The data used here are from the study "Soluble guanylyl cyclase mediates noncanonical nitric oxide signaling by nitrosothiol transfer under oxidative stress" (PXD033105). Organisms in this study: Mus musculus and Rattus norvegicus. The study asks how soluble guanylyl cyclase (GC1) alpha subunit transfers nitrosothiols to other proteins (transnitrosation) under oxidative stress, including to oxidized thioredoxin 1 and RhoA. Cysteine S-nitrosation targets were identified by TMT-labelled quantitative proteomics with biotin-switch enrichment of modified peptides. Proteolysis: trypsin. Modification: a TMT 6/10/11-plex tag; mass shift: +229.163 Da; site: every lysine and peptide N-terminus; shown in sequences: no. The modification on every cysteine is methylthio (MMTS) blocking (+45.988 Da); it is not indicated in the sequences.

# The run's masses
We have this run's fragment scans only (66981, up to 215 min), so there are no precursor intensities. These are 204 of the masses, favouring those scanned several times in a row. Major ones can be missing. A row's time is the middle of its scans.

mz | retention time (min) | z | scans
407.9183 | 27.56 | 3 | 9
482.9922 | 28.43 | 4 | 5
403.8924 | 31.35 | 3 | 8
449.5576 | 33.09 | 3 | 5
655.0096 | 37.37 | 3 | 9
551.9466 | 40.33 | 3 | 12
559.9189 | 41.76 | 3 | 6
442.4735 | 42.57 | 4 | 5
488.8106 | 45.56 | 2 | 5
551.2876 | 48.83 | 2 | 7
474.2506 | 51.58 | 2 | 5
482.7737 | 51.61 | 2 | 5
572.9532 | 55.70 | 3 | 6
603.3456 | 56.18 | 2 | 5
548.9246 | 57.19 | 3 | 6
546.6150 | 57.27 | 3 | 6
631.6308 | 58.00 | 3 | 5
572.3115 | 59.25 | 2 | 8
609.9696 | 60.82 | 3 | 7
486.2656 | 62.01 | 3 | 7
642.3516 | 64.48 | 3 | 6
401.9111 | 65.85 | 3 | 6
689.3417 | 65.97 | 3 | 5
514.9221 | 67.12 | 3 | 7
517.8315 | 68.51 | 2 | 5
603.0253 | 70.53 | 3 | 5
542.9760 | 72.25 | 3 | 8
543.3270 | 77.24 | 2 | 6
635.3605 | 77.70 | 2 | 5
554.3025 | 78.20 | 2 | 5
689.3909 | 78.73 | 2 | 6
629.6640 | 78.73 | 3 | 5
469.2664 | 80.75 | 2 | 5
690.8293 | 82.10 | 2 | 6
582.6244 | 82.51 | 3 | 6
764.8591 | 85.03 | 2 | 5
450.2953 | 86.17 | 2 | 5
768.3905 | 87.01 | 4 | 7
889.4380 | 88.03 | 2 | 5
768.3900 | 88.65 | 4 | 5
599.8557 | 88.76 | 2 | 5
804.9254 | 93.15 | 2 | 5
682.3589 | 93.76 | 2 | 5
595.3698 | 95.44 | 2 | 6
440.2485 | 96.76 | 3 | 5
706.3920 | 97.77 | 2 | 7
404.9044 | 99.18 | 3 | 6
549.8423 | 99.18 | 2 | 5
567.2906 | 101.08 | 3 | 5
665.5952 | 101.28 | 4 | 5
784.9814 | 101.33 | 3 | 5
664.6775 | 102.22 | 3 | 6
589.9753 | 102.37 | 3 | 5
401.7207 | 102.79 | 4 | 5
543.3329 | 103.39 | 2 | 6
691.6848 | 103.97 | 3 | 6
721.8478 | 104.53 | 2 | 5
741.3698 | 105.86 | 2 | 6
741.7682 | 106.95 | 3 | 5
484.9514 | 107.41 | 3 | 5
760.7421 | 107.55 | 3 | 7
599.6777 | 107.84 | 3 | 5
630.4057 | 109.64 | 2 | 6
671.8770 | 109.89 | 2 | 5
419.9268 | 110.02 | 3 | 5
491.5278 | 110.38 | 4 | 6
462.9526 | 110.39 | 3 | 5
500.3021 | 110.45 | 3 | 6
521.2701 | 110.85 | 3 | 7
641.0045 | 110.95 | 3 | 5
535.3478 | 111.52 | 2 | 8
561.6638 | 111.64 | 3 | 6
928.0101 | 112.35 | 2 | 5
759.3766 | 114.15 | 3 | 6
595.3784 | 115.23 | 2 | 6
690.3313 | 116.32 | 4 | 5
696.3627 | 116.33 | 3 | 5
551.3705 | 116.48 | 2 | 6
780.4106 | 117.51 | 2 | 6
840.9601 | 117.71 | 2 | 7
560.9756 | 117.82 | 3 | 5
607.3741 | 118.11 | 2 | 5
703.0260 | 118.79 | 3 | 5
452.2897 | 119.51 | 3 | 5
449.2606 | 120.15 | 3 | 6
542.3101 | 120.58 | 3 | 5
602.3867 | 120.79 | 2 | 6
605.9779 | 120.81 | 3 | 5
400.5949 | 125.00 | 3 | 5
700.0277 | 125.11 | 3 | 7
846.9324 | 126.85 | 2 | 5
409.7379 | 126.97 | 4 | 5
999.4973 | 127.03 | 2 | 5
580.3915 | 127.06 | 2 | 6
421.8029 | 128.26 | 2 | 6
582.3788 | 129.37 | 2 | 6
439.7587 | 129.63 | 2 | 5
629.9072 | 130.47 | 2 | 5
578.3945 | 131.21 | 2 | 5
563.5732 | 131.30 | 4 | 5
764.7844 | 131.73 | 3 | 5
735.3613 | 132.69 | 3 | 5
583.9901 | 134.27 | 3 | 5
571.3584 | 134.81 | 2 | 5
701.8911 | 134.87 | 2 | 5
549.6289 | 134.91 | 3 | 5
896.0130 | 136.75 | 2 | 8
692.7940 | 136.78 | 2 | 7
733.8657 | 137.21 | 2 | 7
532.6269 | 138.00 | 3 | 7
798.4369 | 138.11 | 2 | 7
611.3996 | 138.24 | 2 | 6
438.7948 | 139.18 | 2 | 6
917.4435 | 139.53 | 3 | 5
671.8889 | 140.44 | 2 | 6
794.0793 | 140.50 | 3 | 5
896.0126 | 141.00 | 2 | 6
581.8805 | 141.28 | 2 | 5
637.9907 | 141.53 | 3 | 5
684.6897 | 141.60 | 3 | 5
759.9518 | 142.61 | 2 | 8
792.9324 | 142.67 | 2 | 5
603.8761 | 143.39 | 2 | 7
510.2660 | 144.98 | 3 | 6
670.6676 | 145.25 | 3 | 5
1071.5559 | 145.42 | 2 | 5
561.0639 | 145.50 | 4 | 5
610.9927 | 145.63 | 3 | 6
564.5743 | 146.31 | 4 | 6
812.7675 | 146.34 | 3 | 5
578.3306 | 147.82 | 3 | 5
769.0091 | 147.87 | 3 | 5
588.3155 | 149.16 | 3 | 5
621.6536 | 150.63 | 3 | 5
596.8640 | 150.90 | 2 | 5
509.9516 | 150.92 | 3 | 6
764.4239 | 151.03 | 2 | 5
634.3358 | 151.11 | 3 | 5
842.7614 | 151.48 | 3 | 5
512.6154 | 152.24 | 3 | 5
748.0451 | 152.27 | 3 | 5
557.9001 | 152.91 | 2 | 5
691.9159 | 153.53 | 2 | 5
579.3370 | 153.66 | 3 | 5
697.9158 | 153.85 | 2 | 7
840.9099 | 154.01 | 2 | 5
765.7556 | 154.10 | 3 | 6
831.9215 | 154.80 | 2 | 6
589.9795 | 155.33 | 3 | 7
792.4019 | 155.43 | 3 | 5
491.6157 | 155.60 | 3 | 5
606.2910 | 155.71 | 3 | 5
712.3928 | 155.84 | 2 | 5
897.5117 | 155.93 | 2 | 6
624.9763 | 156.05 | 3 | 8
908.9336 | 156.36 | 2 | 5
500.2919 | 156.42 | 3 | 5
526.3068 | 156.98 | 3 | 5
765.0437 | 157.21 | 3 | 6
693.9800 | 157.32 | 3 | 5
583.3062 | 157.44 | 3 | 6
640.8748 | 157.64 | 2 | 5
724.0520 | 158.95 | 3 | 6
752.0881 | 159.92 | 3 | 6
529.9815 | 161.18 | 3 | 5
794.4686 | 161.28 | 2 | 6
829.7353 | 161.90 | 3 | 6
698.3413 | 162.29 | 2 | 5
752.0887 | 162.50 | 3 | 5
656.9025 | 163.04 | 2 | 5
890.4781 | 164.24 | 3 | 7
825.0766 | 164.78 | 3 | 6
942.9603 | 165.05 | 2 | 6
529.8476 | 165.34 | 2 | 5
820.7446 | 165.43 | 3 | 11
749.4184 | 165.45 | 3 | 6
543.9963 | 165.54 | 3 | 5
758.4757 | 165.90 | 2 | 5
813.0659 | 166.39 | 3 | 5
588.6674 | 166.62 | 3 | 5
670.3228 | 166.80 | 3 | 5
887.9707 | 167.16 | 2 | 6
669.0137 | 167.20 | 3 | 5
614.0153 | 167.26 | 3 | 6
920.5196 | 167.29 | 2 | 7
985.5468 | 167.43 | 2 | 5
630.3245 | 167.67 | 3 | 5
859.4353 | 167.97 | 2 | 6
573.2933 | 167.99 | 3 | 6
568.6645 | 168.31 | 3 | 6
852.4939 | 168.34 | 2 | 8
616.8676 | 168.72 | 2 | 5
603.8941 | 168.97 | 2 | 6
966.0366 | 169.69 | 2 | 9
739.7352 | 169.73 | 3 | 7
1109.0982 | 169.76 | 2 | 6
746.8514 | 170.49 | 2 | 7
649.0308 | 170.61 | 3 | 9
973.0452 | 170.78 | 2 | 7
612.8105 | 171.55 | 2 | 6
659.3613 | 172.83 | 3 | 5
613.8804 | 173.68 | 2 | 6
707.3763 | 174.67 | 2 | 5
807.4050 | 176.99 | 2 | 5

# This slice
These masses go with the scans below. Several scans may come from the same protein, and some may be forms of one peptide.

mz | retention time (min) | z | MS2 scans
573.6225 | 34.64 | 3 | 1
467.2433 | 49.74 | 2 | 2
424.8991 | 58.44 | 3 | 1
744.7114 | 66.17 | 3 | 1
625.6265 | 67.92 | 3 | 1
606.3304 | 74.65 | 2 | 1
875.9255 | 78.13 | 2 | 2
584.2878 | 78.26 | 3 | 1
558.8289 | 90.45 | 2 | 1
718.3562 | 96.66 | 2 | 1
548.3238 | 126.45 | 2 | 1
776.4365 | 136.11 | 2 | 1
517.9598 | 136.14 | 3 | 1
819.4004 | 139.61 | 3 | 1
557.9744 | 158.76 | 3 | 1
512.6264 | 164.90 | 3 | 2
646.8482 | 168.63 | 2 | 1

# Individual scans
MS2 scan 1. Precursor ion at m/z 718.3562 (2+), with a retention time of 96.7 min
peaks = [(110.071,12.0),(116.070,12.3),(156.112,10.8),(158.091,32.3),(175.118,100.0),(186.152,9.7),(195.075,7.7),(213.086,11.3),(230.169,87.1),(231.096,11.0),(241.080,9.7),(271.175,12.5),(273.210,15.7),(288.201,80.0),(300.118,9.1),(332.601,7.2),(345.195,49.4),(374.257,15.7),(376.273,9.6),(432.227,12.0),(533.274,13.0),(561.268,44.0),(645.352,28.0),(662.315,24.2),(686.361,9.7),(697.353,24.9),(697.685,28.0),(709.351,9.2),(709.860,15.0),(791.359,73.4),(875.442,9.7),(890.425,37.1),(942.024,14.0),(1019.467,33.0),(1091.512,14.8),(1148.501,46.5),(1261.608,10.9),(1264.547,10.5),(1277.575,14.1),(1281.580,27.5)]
Hits:
#1 DSETEVEELR (secure)
From: Oxidation resistance protein 1 (Oxr1, Q4V8B0, Rattus norvegicus)
Ion assignments: y1+ 175.118 | y2+ 288.201 | y5+ 645.352 | y7+ 875.442 | y9+ 1091.512 | b1+ 345.195 | b2+ 432.227 | b3+ 561.268 | b4+ 662.315 | b5+ 791.359 | b6+ 890.425 | b7+ 1019.467 | b8+ 1148.501 | y1-NH3+ 158.091 | y2-NH3+ 271.175 | a3+ 533.274 | prec-H2O++ 709.351 | int(ET-H2O) 213.086 | int(ET) 231.096 | whole tag 230.169

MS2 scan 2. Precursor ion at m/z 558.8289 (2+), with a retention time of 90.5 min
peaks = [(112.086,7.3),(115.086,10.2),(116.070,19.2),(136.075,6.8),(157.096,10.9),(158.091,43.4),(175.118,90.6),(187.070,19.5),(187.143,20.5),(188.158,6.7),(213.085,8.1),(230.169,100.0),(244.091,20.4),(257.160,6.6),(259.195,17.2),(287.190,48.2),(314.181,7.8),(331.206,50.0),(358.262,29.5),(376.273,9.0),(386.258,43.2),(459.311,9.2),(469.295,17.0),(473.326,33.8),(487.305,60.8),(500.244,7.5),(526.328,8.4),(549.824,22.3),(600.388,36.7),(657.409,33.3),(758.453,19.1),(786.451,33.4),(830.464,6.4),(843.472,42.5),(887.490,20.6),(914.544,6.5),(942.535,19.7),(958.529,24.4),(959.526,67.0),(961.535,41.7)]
Hits:
#1 GVTIGEGVR (secure)
From: Mannose-1-phosphate guanylyltransferase regulatory subunit alpha (Gmppa, Q5XIC1, Rattus norvegicus)
Ion assignments: y1+ 175.118 | y3+ 331.206 | y8+ 830.464 | b1+ 287.190 | b2+ 386.258 | b3+ 487.305 | b4+ 600.388 | b5+ 657.409 | b6+ 786.451 | b7+ 843.472 | b8+ 942.535 | y1-NH3+ 158.091 | y2-NH3+ 257.160 | y3-NH3+ 314.181 | y5-NH3+ 500.244 | b3-H2O+ 469.295 | a1+ 259.195 | a2+ 358.262 | a3+ 459.311 | a6+ 758.453 | a8+ 914.544 | prec-H2O++ 549.824 | int(GV) 157.096 | int(GE) 187.070 | int(GEG) 244.091 | imm. R-NH3 112.086 | whole tag 230.169

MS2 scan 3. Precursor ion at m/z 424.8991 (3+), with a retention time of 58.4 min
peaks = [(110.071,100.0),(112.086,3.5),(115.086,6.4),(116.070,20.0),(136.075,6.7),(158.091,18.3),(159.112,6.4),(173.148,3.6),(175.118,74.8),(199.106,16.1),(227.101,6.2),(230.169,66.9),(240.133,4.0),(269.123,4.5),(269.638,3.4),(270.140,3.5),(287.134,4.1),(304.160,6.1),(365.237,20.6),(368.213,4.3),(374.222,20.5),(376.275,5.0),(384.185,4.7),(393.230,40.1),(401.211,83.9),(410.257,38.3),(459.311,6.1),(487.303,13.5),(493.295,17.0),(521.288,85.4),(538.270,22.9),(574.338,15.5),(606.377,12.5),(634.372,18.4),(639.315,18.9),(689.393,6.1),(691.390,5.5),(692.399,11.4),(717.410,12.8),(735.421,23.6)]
Hits:
#1 YQITHPER (secure)
From: Mannose-1-phosphate guanylyltransferase regulatory subunit alpha (Gmppa, Q5XIC1, Rattus norvegicus)
Ion assignments: y1+ 175.118 | y2+ 304.160 | y3+ 401.211 | y4+ 538.270 | y4++ 269.638 | y5+ 639.315 | b1+ 393.230 | b2+ 521.288 | b3+ 634.372 | b4+ 735.421 | y1-NH3+ 158.091 | y2-NH3+ 287.134 | y3-NH3+ 384.185 | b4-H2O+ 717.410 | a1+ 365.237 | a2+ 493.295 | a3+ 606.377 | int(PE-CO) 199.106 | int(PE) 227.101 | imm. H 110.071 | imm. R-NH3 112.086 | imm. Y 136.075 | whole tag 230.169

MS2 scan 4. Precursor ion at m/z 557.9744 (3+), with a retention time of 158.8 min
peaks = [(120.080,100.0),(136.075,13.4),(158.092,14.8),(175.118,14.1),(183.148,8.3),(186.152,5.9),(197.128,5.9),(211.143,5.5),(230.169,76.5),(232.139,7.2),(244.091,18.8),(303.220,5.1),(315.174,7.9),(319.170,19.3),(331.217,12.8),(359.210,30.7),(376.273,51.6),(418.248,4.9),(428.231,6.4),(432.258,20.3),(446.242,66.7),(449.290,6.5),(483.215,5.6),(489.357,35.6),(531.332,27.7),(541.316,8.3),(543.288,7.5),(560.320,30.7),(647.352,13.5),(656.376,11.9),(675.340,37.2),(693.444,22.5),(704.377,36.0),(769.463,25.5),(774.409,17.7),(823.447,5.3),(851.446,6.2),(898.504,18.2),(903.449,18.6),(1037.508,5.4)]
Hits:
#1 ESLPIEVDQLSGR (secure)
From: Oxidation resistance protein 1 (Oxr1, Q4V8B0, Rattus norvegicus)
Ion assignments: y1+ 175.118 | y2+ 232.139 | y3+ 319.170 | y4+ 432.258 | y6+ 675.340 | y7+ 774.409 | y8+ 903.449 | b1+ 359.210 | b2+ 446.242 | b4+ 656.376 | b5+ 769.463 | b6+ 898.504 | y1-NH3+ 158.092 | y5-NH3+ 543.288 | b2-H2O+ 428.231 | b3-H2O+ 541.316 | a1+ 331.217 | a2+ 418.248 | a3+ 531.332 | int(LP-CO) 183.148 | int(LP) 211.143 | int(DQ) 244.091 | whole tag 230.169

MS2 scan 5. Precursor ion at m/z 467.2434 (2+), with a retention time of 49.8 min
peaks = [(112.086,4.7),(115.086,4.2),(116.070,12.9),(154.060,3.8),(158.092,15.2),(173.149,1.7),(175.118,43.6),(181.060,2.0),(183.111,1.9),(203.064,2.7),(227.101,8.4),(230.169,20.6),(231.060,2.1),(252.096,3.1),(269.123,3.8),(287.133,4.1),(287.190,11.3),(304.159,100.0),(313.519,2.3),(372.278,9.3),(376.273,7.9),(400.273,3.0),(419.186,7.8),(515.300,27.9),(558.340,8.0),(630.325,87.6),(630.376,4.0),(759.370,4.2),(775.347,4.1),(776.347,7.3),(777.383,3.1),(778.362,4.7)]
Hits: no peptide assigned

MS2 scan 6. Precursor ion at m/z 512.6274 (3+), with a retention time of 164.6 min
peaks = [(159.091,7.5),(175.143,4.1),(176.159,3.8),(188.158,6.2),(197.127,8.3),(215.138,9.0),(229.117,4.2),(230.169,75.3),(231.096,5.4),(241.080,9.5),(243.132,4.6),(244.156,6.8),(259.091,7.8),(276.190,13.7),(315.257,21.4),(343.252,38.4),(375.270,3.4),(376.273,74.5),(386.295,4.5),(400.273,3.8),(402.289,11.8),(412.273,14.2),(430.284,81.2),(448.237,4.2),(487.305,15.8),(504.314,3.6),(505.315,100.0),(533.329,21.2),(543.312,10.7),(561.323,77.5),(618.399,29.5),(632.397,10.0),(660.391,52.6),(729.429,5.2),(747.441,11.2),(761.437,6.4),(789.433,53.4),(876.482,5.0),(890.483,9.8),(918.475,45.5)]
Hits:
#1 ISMVEELEK (secure)
From: Lysine--tRNA ligase (Kars1, Q5XIM7, Rattus norvegicus)
Ion assignments: y1+ 376.273 | y2+ 505.315 | y3+ 618.399 | y4+ 747.441 | y5+ 876.482 | b1+ 343.252 | b2+ 430.284 | b3+ 561.323 | b4+ 660.391 | b5+ 789.433 | b6+ 918.475 | y2-H2O+ 487.305 | y2-H2O++ 244.156 | y4-H2O+ 729.429 | b2-H2O+ 412.273 | b3-H2O+ 543.312 | a1+ 315.257 | a2+ 402.289 | a3+ 533.329 | a4+ 632.397 | a5+ 761.437 | a6+ 890.483 | int(EL-CO) 215.138 | int(VE) 229.117 | int(EE-CO) 231.096 | int(EE-H2O) 241.080 | int(EL) 243.132 | int(EE) 259.091 | whole tag 230.169

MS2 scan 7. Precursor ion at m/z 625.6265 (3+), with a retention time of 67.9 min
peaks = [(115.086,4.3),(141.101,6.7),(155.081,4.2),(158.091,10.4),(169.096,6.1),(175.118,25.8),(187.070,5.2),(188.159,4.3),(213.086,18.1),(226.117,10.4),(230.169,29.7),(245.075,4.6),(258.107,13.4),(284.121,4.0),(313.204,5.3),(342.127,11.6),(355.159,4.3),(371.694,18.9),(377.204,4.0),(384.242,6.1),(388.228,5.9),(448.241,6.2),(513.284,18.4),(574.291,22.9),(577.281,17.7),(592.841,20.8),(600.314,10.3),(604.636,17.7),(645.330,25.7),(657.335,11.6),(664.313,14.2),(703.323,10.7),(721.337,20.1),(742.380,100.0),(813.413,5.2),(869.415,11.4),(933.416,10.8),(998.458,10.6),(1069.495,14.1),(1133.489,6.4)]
Hits:
#1 M[Oxidation]AESGPDEAPAGEAAAR (secure)
From: Oxidation resistance protein 1 (Oxr1, Q4V8B0, Rattus norvegicus)
Ion assignments: y1+ 175.118 | y4+ 388.228 | y6+ 574.291 | y7+ 645.330 | y8+ 742.380 | y8++ 371.694 | y9+ 813.413 | b1+ 377.204 | b2+ 448.241 | b3+ 577.281 | b4+ 664.313 | b5+ 721.337 | b7+ 933.416 | b9+ 1133.489 | y1-NH3+ 158.091 | b2-CH4SO+ 384.242 | b3-CH4SO+ 513.284 | b4-CH4SO+ 600.314 | b5-CH4SO+ 657.335 | b5-H2O+ 703.323 | b7-CH4SO+ 869.415 | b8-CH4SO+ 998.458 | b9-CH4SO+ 1069.495 | int(AP-CO) 141.101 | int(GP) 155.081 | int(AP) 169.096 | int(GE) 187.070 | int(PD) 213.086 | int(PAG) 226.117 | int(DE) 245.075 | int(AGE) 258.107 | int(PDE) 342.127 | int(PAGE) 355.159 | whole tag 230.169

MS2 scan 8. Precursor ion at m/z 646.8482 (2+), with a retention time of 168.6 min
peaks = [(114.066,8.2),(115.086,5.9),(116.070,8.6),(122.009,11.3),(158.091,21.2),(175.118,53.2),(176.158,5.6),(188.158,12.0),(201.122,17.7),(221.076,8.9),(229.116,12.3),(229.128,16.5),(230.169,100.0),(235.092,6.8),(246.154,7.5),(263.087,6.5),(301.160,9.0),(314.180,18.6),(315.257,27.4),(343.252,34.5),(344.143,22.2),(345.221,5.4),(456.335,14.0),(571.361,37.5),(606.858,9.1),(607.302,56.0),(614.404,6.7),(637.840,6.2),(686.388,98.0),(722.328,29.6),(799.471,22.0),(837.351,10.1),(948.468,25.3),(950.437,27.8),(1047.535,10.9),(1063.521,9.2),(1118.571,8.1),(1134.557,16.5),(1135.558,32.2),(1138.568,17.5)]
Hits:
#1 ILDDICVAR (secure)
From: Lysine--tRNA ligase (Kars1, Q5XIM7, Rattus norvegicus)
Ion assignments: y1+ 175.118 | y2+ 246.154 | y3+ 345.221 | y5+ 607.302 | y6+ 722.328 | y7+ 837.351 | y8+ 950.437 | b1+ 343.252 | b2+ 456.335 | b3+ 571.361 | b4+ 686.388 | b5+ 799.471 | b6+ 948.468 | b7+ 1047.535 | b8+ 1118.571 | y1-NH3+ 158.091 | y2-NH3+ 229.128 | a1+ 315.257 | prec-H2O++ 637.840 | int(LD-CO) 201.122 | int(LD) 229.116 | int(IC-CO) 235.092 | int(IC) 263.087 | int(LDD) 344.143 | whole tag 230.169

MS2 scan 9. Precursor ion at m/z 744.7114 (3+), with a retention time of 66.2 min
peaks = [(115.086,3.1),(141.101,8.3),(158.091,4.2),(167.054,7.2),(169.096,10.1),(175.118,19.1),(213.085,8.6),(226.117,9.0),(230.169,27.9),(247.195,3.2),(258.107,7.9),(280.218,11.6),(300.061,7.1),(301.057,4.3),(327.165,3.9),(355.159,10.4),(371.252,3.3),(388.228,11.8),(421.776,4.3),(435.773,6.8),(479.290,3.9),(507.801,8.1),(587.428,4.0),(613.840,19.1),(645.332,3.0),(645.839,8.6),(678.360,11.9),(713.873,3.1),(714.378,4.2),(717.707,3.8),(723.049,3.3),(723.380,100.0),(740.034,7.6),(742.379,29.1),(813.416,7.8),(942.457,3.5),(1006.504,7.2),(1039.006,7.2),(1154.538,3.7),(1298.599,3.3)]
Relative to scan 7, the neutral mass is about 357.25 Da heavier. The peaks in common include that scan's y1+, y4+, y7+, y8+ and y9+.
Hits:
#1 KM[Oxidation]AESGPDEAPAGEAAAR (secure)
From: Oxidation resistance protein 1 (Oxr1, Q4V8B0, Rattus norvegicus)
Ion assignments: y1+ 175.118 | y4+ 388.228 | y7+ 645.332 | y8+ 742.379 | y9+ 813.416 | y10+ 942.457 | y12+ 1154.538 | y14+ 1298.599 | b1+ 587.428 | b8++ 645.839 | y1-NH3+ 158.091 | prec-CH4SO+++ 723.380 | int(PAG) 226.117 | int(AGE) 258.107 | int(PAGE) 355.159 | whole tag 230.169

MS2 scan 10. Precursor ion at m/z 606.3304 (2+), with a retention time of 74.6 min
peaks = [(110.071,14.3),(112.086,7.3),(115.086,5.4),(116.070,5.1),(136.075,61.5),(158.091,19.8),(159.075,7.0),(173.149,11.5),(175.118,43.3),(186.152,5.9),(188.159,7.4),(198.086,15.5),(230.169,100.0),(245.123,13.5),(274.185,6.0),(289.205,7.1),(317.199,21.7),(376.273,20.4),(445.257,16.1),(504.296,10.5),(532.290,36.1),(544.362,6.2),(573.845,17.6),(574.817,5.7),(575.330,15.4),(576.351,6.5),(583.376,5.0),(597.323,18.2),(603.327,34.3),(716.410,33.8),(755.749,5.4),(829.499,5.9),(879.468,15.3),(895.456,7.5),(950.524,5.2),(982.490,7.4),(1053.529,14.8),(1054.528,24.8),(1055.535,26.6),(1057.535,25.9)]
Hits:
#1 SAGSALYASR (secure)
From: Mannose-1-phosphate guanylyltransferase regulatory subunit alpha (Gmppa, Q5XIC1, Rattus norvegicus)
Ion assignments: y1+ 175.118 | y9+ 895.456 | b1+ 317.199 | b3+ 445.257 | b4+ 532.290 | b5+ 603.327 | b6+ 716.410 | b7+ 879.468 | y1-NH3+ 158.091 | y2-NH3+ 245.123 | a1+ 289.205 | a4+ 504.296 | a5+ 575.330 | prec-H2O++ 597.323 | int(SA) 159.075 | imm. R-NH3 112.086 | imm. Y 136.075 | whole tag 230.169

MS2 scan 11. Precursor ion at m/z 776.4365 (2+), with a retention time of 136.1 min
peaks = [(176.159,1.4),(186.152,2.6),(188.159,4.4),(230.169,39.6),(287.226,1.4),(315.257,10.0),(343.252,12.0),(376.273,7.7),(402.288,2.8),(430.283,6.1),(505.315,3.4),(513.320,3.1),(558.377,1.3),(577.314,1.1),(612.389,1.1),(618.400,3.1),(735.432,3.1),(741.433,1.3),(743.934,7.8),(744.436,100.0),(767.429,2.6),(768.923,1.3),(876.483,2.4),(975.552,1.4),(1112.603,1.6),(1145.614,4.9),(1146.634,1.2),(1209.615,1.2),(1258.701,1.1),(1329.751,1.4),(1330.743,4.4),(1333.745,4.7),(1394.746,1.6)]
Compared with scan 6, the neutral mass is about 16.00 Da heavier. The peaks in common include that scan's b1+, b2+, y1+, y2+, y3+ and y5+. Moved by the same mass: that scan's b3+ to 577.314.
Hits:
#1 ISM[Oxidation]VEELEK (secure)
From: Lysine--tRNA ligase (Kars1, Q5XIM7, Rattus norvegicus)
Ion assignments: y1+ 376.273 | y2+ 505.315 | y3+ 618.400 | y5+ 876.483 | y6+ 975.552 | y8+ 1209.615 | b1+ 343.252 | b2+ 430.283 | b3+ 577.314 | y8-CH4SO+ 1145.614 | b3-CH4SO+ 513.320 | b4-CH4SO+ 612.389 | b5-CH4SO+ 741.433 | b8-CH4SO+ 1112.603 | a1+ 315.257 | a2+ 402.288 | prec-CH4SO++ 744.436 | prec-H2O++ 767.429 | whole tag 230.169

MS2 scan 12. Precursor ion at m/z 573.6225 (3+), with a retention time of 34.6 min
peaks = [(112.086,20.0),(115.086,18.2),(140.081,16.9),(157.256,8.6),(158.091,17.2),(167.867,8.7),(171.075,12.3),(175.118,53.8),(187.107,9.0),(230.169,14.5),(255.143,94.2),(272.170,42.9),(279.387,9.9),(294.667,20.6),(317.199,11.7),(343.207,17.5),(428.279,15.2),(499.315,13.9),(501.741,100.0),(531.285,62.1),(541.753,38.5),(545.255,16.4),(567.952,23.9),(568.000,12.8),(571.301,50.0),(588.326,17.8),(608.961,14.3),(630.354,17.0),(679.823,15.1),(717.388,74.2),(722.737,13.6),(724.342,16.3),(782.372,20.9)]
Hits:
#1 SRDQGNDSVSTAPR (secure)
From: Oxidation resistance protein 1 (Oxr1, Q4V8B0, Rattus norvegicus)
Ion assignments: y1+ 175.118 | y2+ 272.170 | y3+ 343.207 | y5+ 531.285 | y6+ 630.354 | y7+ 717.388 | b1+ 317.199 | b3+ 588.326 | b3++ 294.667 | b7++ 501.741 | b8++ 545.255 | b12++ 724.342 | y1-NH3+ 158.091 | y2-NH3+ 255.143 | b3-NH3+ 571.301 | b11-H2O++ 679.823 | prec-NH3+++ 567.952 | int(SV) 187.107 | imm. R-NH3 112.086 | whole tag 230.169

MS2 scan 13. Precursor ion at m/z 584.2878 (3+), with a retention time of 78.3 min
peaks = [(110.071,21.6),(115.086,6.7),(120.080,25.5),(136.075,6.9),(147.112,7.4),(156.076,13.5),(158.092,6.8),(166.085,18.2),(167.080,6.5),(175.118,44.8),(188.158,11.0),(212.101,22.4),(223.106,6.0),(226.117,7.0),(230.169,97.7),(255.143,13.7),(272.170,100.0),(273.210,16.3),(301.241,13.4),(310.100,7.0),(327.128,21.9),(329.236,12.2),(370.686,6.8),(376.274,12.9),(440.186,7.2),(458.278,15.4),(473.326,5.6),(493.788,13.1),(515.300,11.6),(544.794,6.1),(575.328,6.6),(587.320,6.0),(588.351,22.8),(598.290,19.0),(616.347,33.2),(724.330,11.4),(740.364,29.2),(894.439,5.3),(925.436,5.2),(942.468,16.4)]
Hits:
#1 VEGTPNDPNPNDPR (secure)
From: Mannose-1-phosphate guanylyltransferase regulatory subunit alpha (Gmppa, Q5XIC1, Rattus norvegicus)
Ion assignments: y1+ 175.118 | y2+ 272.170 | y5+ 598.290 | b1+ 329.236 | b2+ 458.278 | b3+ 515.300 | b4+ 616.347 | b7+ 942.468 | y1-NH3+ 158.092 | y2-NH3+ 255.143 | b7-NH3+ 925.436 | a1+ 301.241 | a4+ 588.351 | int(PN) 212.101 | int(PND) 327.128 | whole tag 230.169

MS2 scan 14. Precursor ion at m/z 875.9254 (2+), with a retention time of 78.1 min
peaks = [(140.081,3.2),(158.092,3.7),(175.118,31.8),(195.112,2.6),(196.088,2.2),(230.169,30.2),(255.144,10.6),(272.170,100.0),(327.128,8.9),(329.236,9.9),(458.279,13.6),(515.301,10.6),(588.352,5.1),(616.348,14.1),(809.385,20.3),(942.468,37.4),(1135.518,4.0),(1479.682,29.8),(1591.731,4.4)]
The same neutral mass as scan 13, in a different charge state and at about the same time. Recurring here: that scan's b1+, b2+, b3+, b4+, b7+, y1+ and y2+.
Hits:
#1 VEGTPNDPNPNDPR (secure)
From: Mannose-1-phosphate guanylyltransferase regulatory subunit alpha (Gmppa, Q5XIC1, Rattus norvegicus)
Ion assignments: y1+ 175.118 | y2+ 272.170 | y7+ 809.385 | b1+ 329.236 | b2+ 458.279 | b3+ 515.301 | b4+ 616.348 | b7+ 942.468 | b12+ 1479.682 | y1-NH3+ 158.092 | y2-NH3+ 255.144 | a4+ 588.352 | int(PND) 327.128 | whole tag 230.169

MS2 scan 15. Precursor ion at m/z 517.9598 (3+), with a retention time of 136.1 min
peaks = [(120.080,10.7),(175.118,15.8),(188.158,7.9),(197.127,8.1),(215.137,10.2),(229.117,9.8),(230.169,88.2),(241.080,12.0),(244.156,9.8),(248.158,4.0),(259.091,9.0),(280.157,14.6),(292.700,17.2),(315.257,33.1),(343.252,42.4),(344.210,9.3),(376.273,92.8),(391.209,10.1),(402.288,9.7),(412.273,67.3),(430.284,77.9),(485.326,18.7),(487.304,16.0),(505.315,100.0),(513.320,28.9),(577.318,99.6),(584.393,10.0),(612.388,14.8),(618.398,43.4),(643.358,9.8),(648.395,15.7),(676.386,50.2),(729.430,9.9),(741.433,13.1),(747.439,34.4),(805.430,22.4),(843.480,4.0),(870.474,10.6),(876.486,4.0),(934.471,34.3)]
Same neutral mass as scan 11, at another charge and at about the same time. The peaks in common include that scan's b1+, b2+, b3+, y1+, y2+, y3+ and y5+.
Hits:
#1 ISM[Oxidation]VEELEK (secure)
From: Lysine--tRNA ligase (Kars1, Q5XIM7, Rattus norvegicus)
Ion assignments: y1+ 376.273 | y2+ 505.315 | y3+ 618.398 | y4+ 747.439 | y5+ 876.486 | b1+ 343.252 | b2+ 430.284 | b3+ 577.318 | b4+ 676.386 | b5+ 805.430 | b6+ 934.471 | y2-H2O+ 487.304 | y2-H2O++ 244.156 | y4-H2O+ 729.430 | b2-H2O+ 412.273 | b3-CH4SO+ 513.320 | b4-CH4SO+ 612.388 | b5-CH4SO+ 741.433 | b6-CH4SO+ 870.474 | a1+ 315.257 | a2+ 402.288 | a4+ 648.395 | int(VE) 229.117 | int(EE-H2O) 241.080 | int(EE) 259.091 | whole tag 230.169

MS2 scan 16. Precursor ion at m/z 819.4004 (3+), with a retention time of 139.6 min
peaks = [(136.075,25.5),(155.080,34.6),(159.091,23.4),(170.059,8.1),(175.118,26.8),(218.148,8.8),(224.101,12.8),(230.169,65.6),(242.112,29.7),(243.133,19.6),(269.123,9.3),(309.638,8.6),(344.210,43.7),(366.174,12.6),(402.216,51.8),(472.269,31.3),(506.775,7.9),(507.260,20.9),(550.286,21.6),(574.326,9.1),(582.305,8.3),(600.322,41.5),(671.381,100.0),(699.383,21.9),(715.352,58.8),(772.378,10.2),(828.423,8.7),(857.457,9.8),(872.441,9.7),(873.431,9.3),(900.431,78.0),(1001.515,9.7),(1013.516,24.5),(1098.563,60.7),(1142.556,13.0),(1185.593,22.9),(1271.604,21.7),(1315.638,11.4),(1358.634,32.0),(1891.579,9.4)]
Hits:
#1 NQQDGQLEESPGSWPGAGTIR (secure)
From: Mannose-1-phosphate guanylyltransferase regulatory subunit alpha (Gmppa, Q5XIC1, Rattus norvegicus)
Ion assignments: y1+ 175.118 | y6+ 574.326 | y7+ 671.381 | y8+ 857.457 | y10+ 1001.515 | y11+ 1098.563 | y12+ 1185.593 | b1+ 344.210 | b2+ 472.269 | b3+ 600.322 | b4+ 715.352 | b5+ 772.378 | b6+ 900.431 | b7+ 1013.516 | b8+ 1142.556 | b9+ 1271.604 | b10+ 1358.634 | a6+ 872.441 | int(PG) 155.080 | int(SPG-H2O) 224.101 | int(SPG) 242.112 | int(LE) 243.133 | imm. W 159.091 | whole tag 230.169

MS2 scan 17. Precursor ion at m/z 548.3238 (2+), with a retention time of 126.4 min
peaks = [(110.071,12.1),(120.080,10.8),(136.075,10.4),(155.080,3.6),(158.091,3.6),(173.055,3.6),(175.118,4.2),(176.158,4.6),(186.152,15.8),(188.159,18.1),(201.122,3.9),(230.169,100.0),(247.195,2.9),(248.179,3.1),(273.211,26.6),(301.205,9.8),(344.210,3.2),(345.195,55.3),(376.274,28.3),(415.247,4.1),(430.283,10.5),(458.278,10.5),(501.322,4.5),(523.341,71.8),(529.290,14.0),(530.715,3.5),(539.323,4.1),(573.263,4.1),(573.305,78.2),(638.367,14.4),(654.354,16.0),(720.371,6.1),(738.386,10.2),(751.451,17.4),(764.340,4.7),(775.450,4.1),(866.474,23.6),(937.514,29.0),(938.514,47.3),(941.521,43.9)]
Hits:
#1 DLAAAIHR (outside chance)
From: Probable arginine--tRNA ligase, mitochondrial (Rars2, Q3U186, Mus musculus), if the peptide is right
Ion assignments: y1+ 175.118 | y6+ 638.367 | y7+ 751.451 | b1+ 345.195 | b2+ 458.278 | y1-NH3+ 158.091 | a2+ 430.283 | a3+ 501.322 | prec-H2O++ 539.323 | imm. H 110.071 | whole tag 230.169

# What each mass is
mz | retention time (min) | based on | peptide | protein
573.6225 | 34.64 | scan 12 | SRDQGNDSVSTAPR | Oxr1
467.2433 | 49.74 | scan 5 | not assigned | -
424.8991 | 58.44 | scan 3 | YQITHPER | Gmppa
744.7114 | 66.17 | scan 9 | KM[Oxidation]AESGPDEAPAGEAAAR | Oxr1
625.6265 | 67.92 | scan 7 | M[Oxidation]AESGPDEAPAGEAAAR | Oxr1
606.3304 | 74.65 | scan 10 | SAGSALYASR | Gmppa
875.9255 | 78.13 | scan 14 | VEGTPNDPNPNDPR | Gmppa
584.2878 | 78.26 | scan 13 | VEGTPNDPNPNDPR | Gmppa
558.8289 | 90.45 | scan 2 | GVTIGEGVR | Gmppa
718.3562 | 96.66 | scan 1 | DSETEVEELR | Oxr1
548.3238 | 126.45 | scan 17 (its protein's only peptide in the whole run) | DLAAAIHR (only a guess) | Rars2, if the peptide is right (rests on one peptide)
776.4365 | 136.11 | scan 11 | ISM[Oxidation]VEELEK | Kars1
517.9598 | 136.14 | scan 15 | ISM[Oxidation]VEELEK | Kars1
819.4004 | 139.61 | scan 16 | NQQDGQLEESPGSWPGAGTIR | Gmppa
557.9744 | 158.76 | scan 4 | ESLPIEVDQLSGR | Oxr1
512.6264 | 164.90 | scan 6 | ISMVEELEK | Kars1
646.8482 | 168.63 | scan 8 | ILDDICVAR | Kars1

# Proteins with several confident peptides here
- Scans 1, 4, 7, 9 and 12: 5 peptides of Oxidation resistance protein 1 (Oxr1, Q4V8B0, Rattus norvegicus). These scans cover residues 277-289, 309-322, 487-496 and 625-642 of its 839 residues.
- Scans 2, 3, 10, 13, 14 and 16: 5 peptides of Mannose-1-phosphate guanylyltransferase regulatory subunit alpha (Gmppa, Q5XIC1, Rattus norvegicus). These scans cover residues 201-221, 250-259, 265-272, 310-318 and 353-366 of its 420 residues.
- Scans 6, 8, 11 and 15: 2 peptides of Lysine--tRNA ligase (Kars1, Q5XIM7, Rattus norvegicus). These scans cover residues 423-431 and 451-459 of its 626 residues.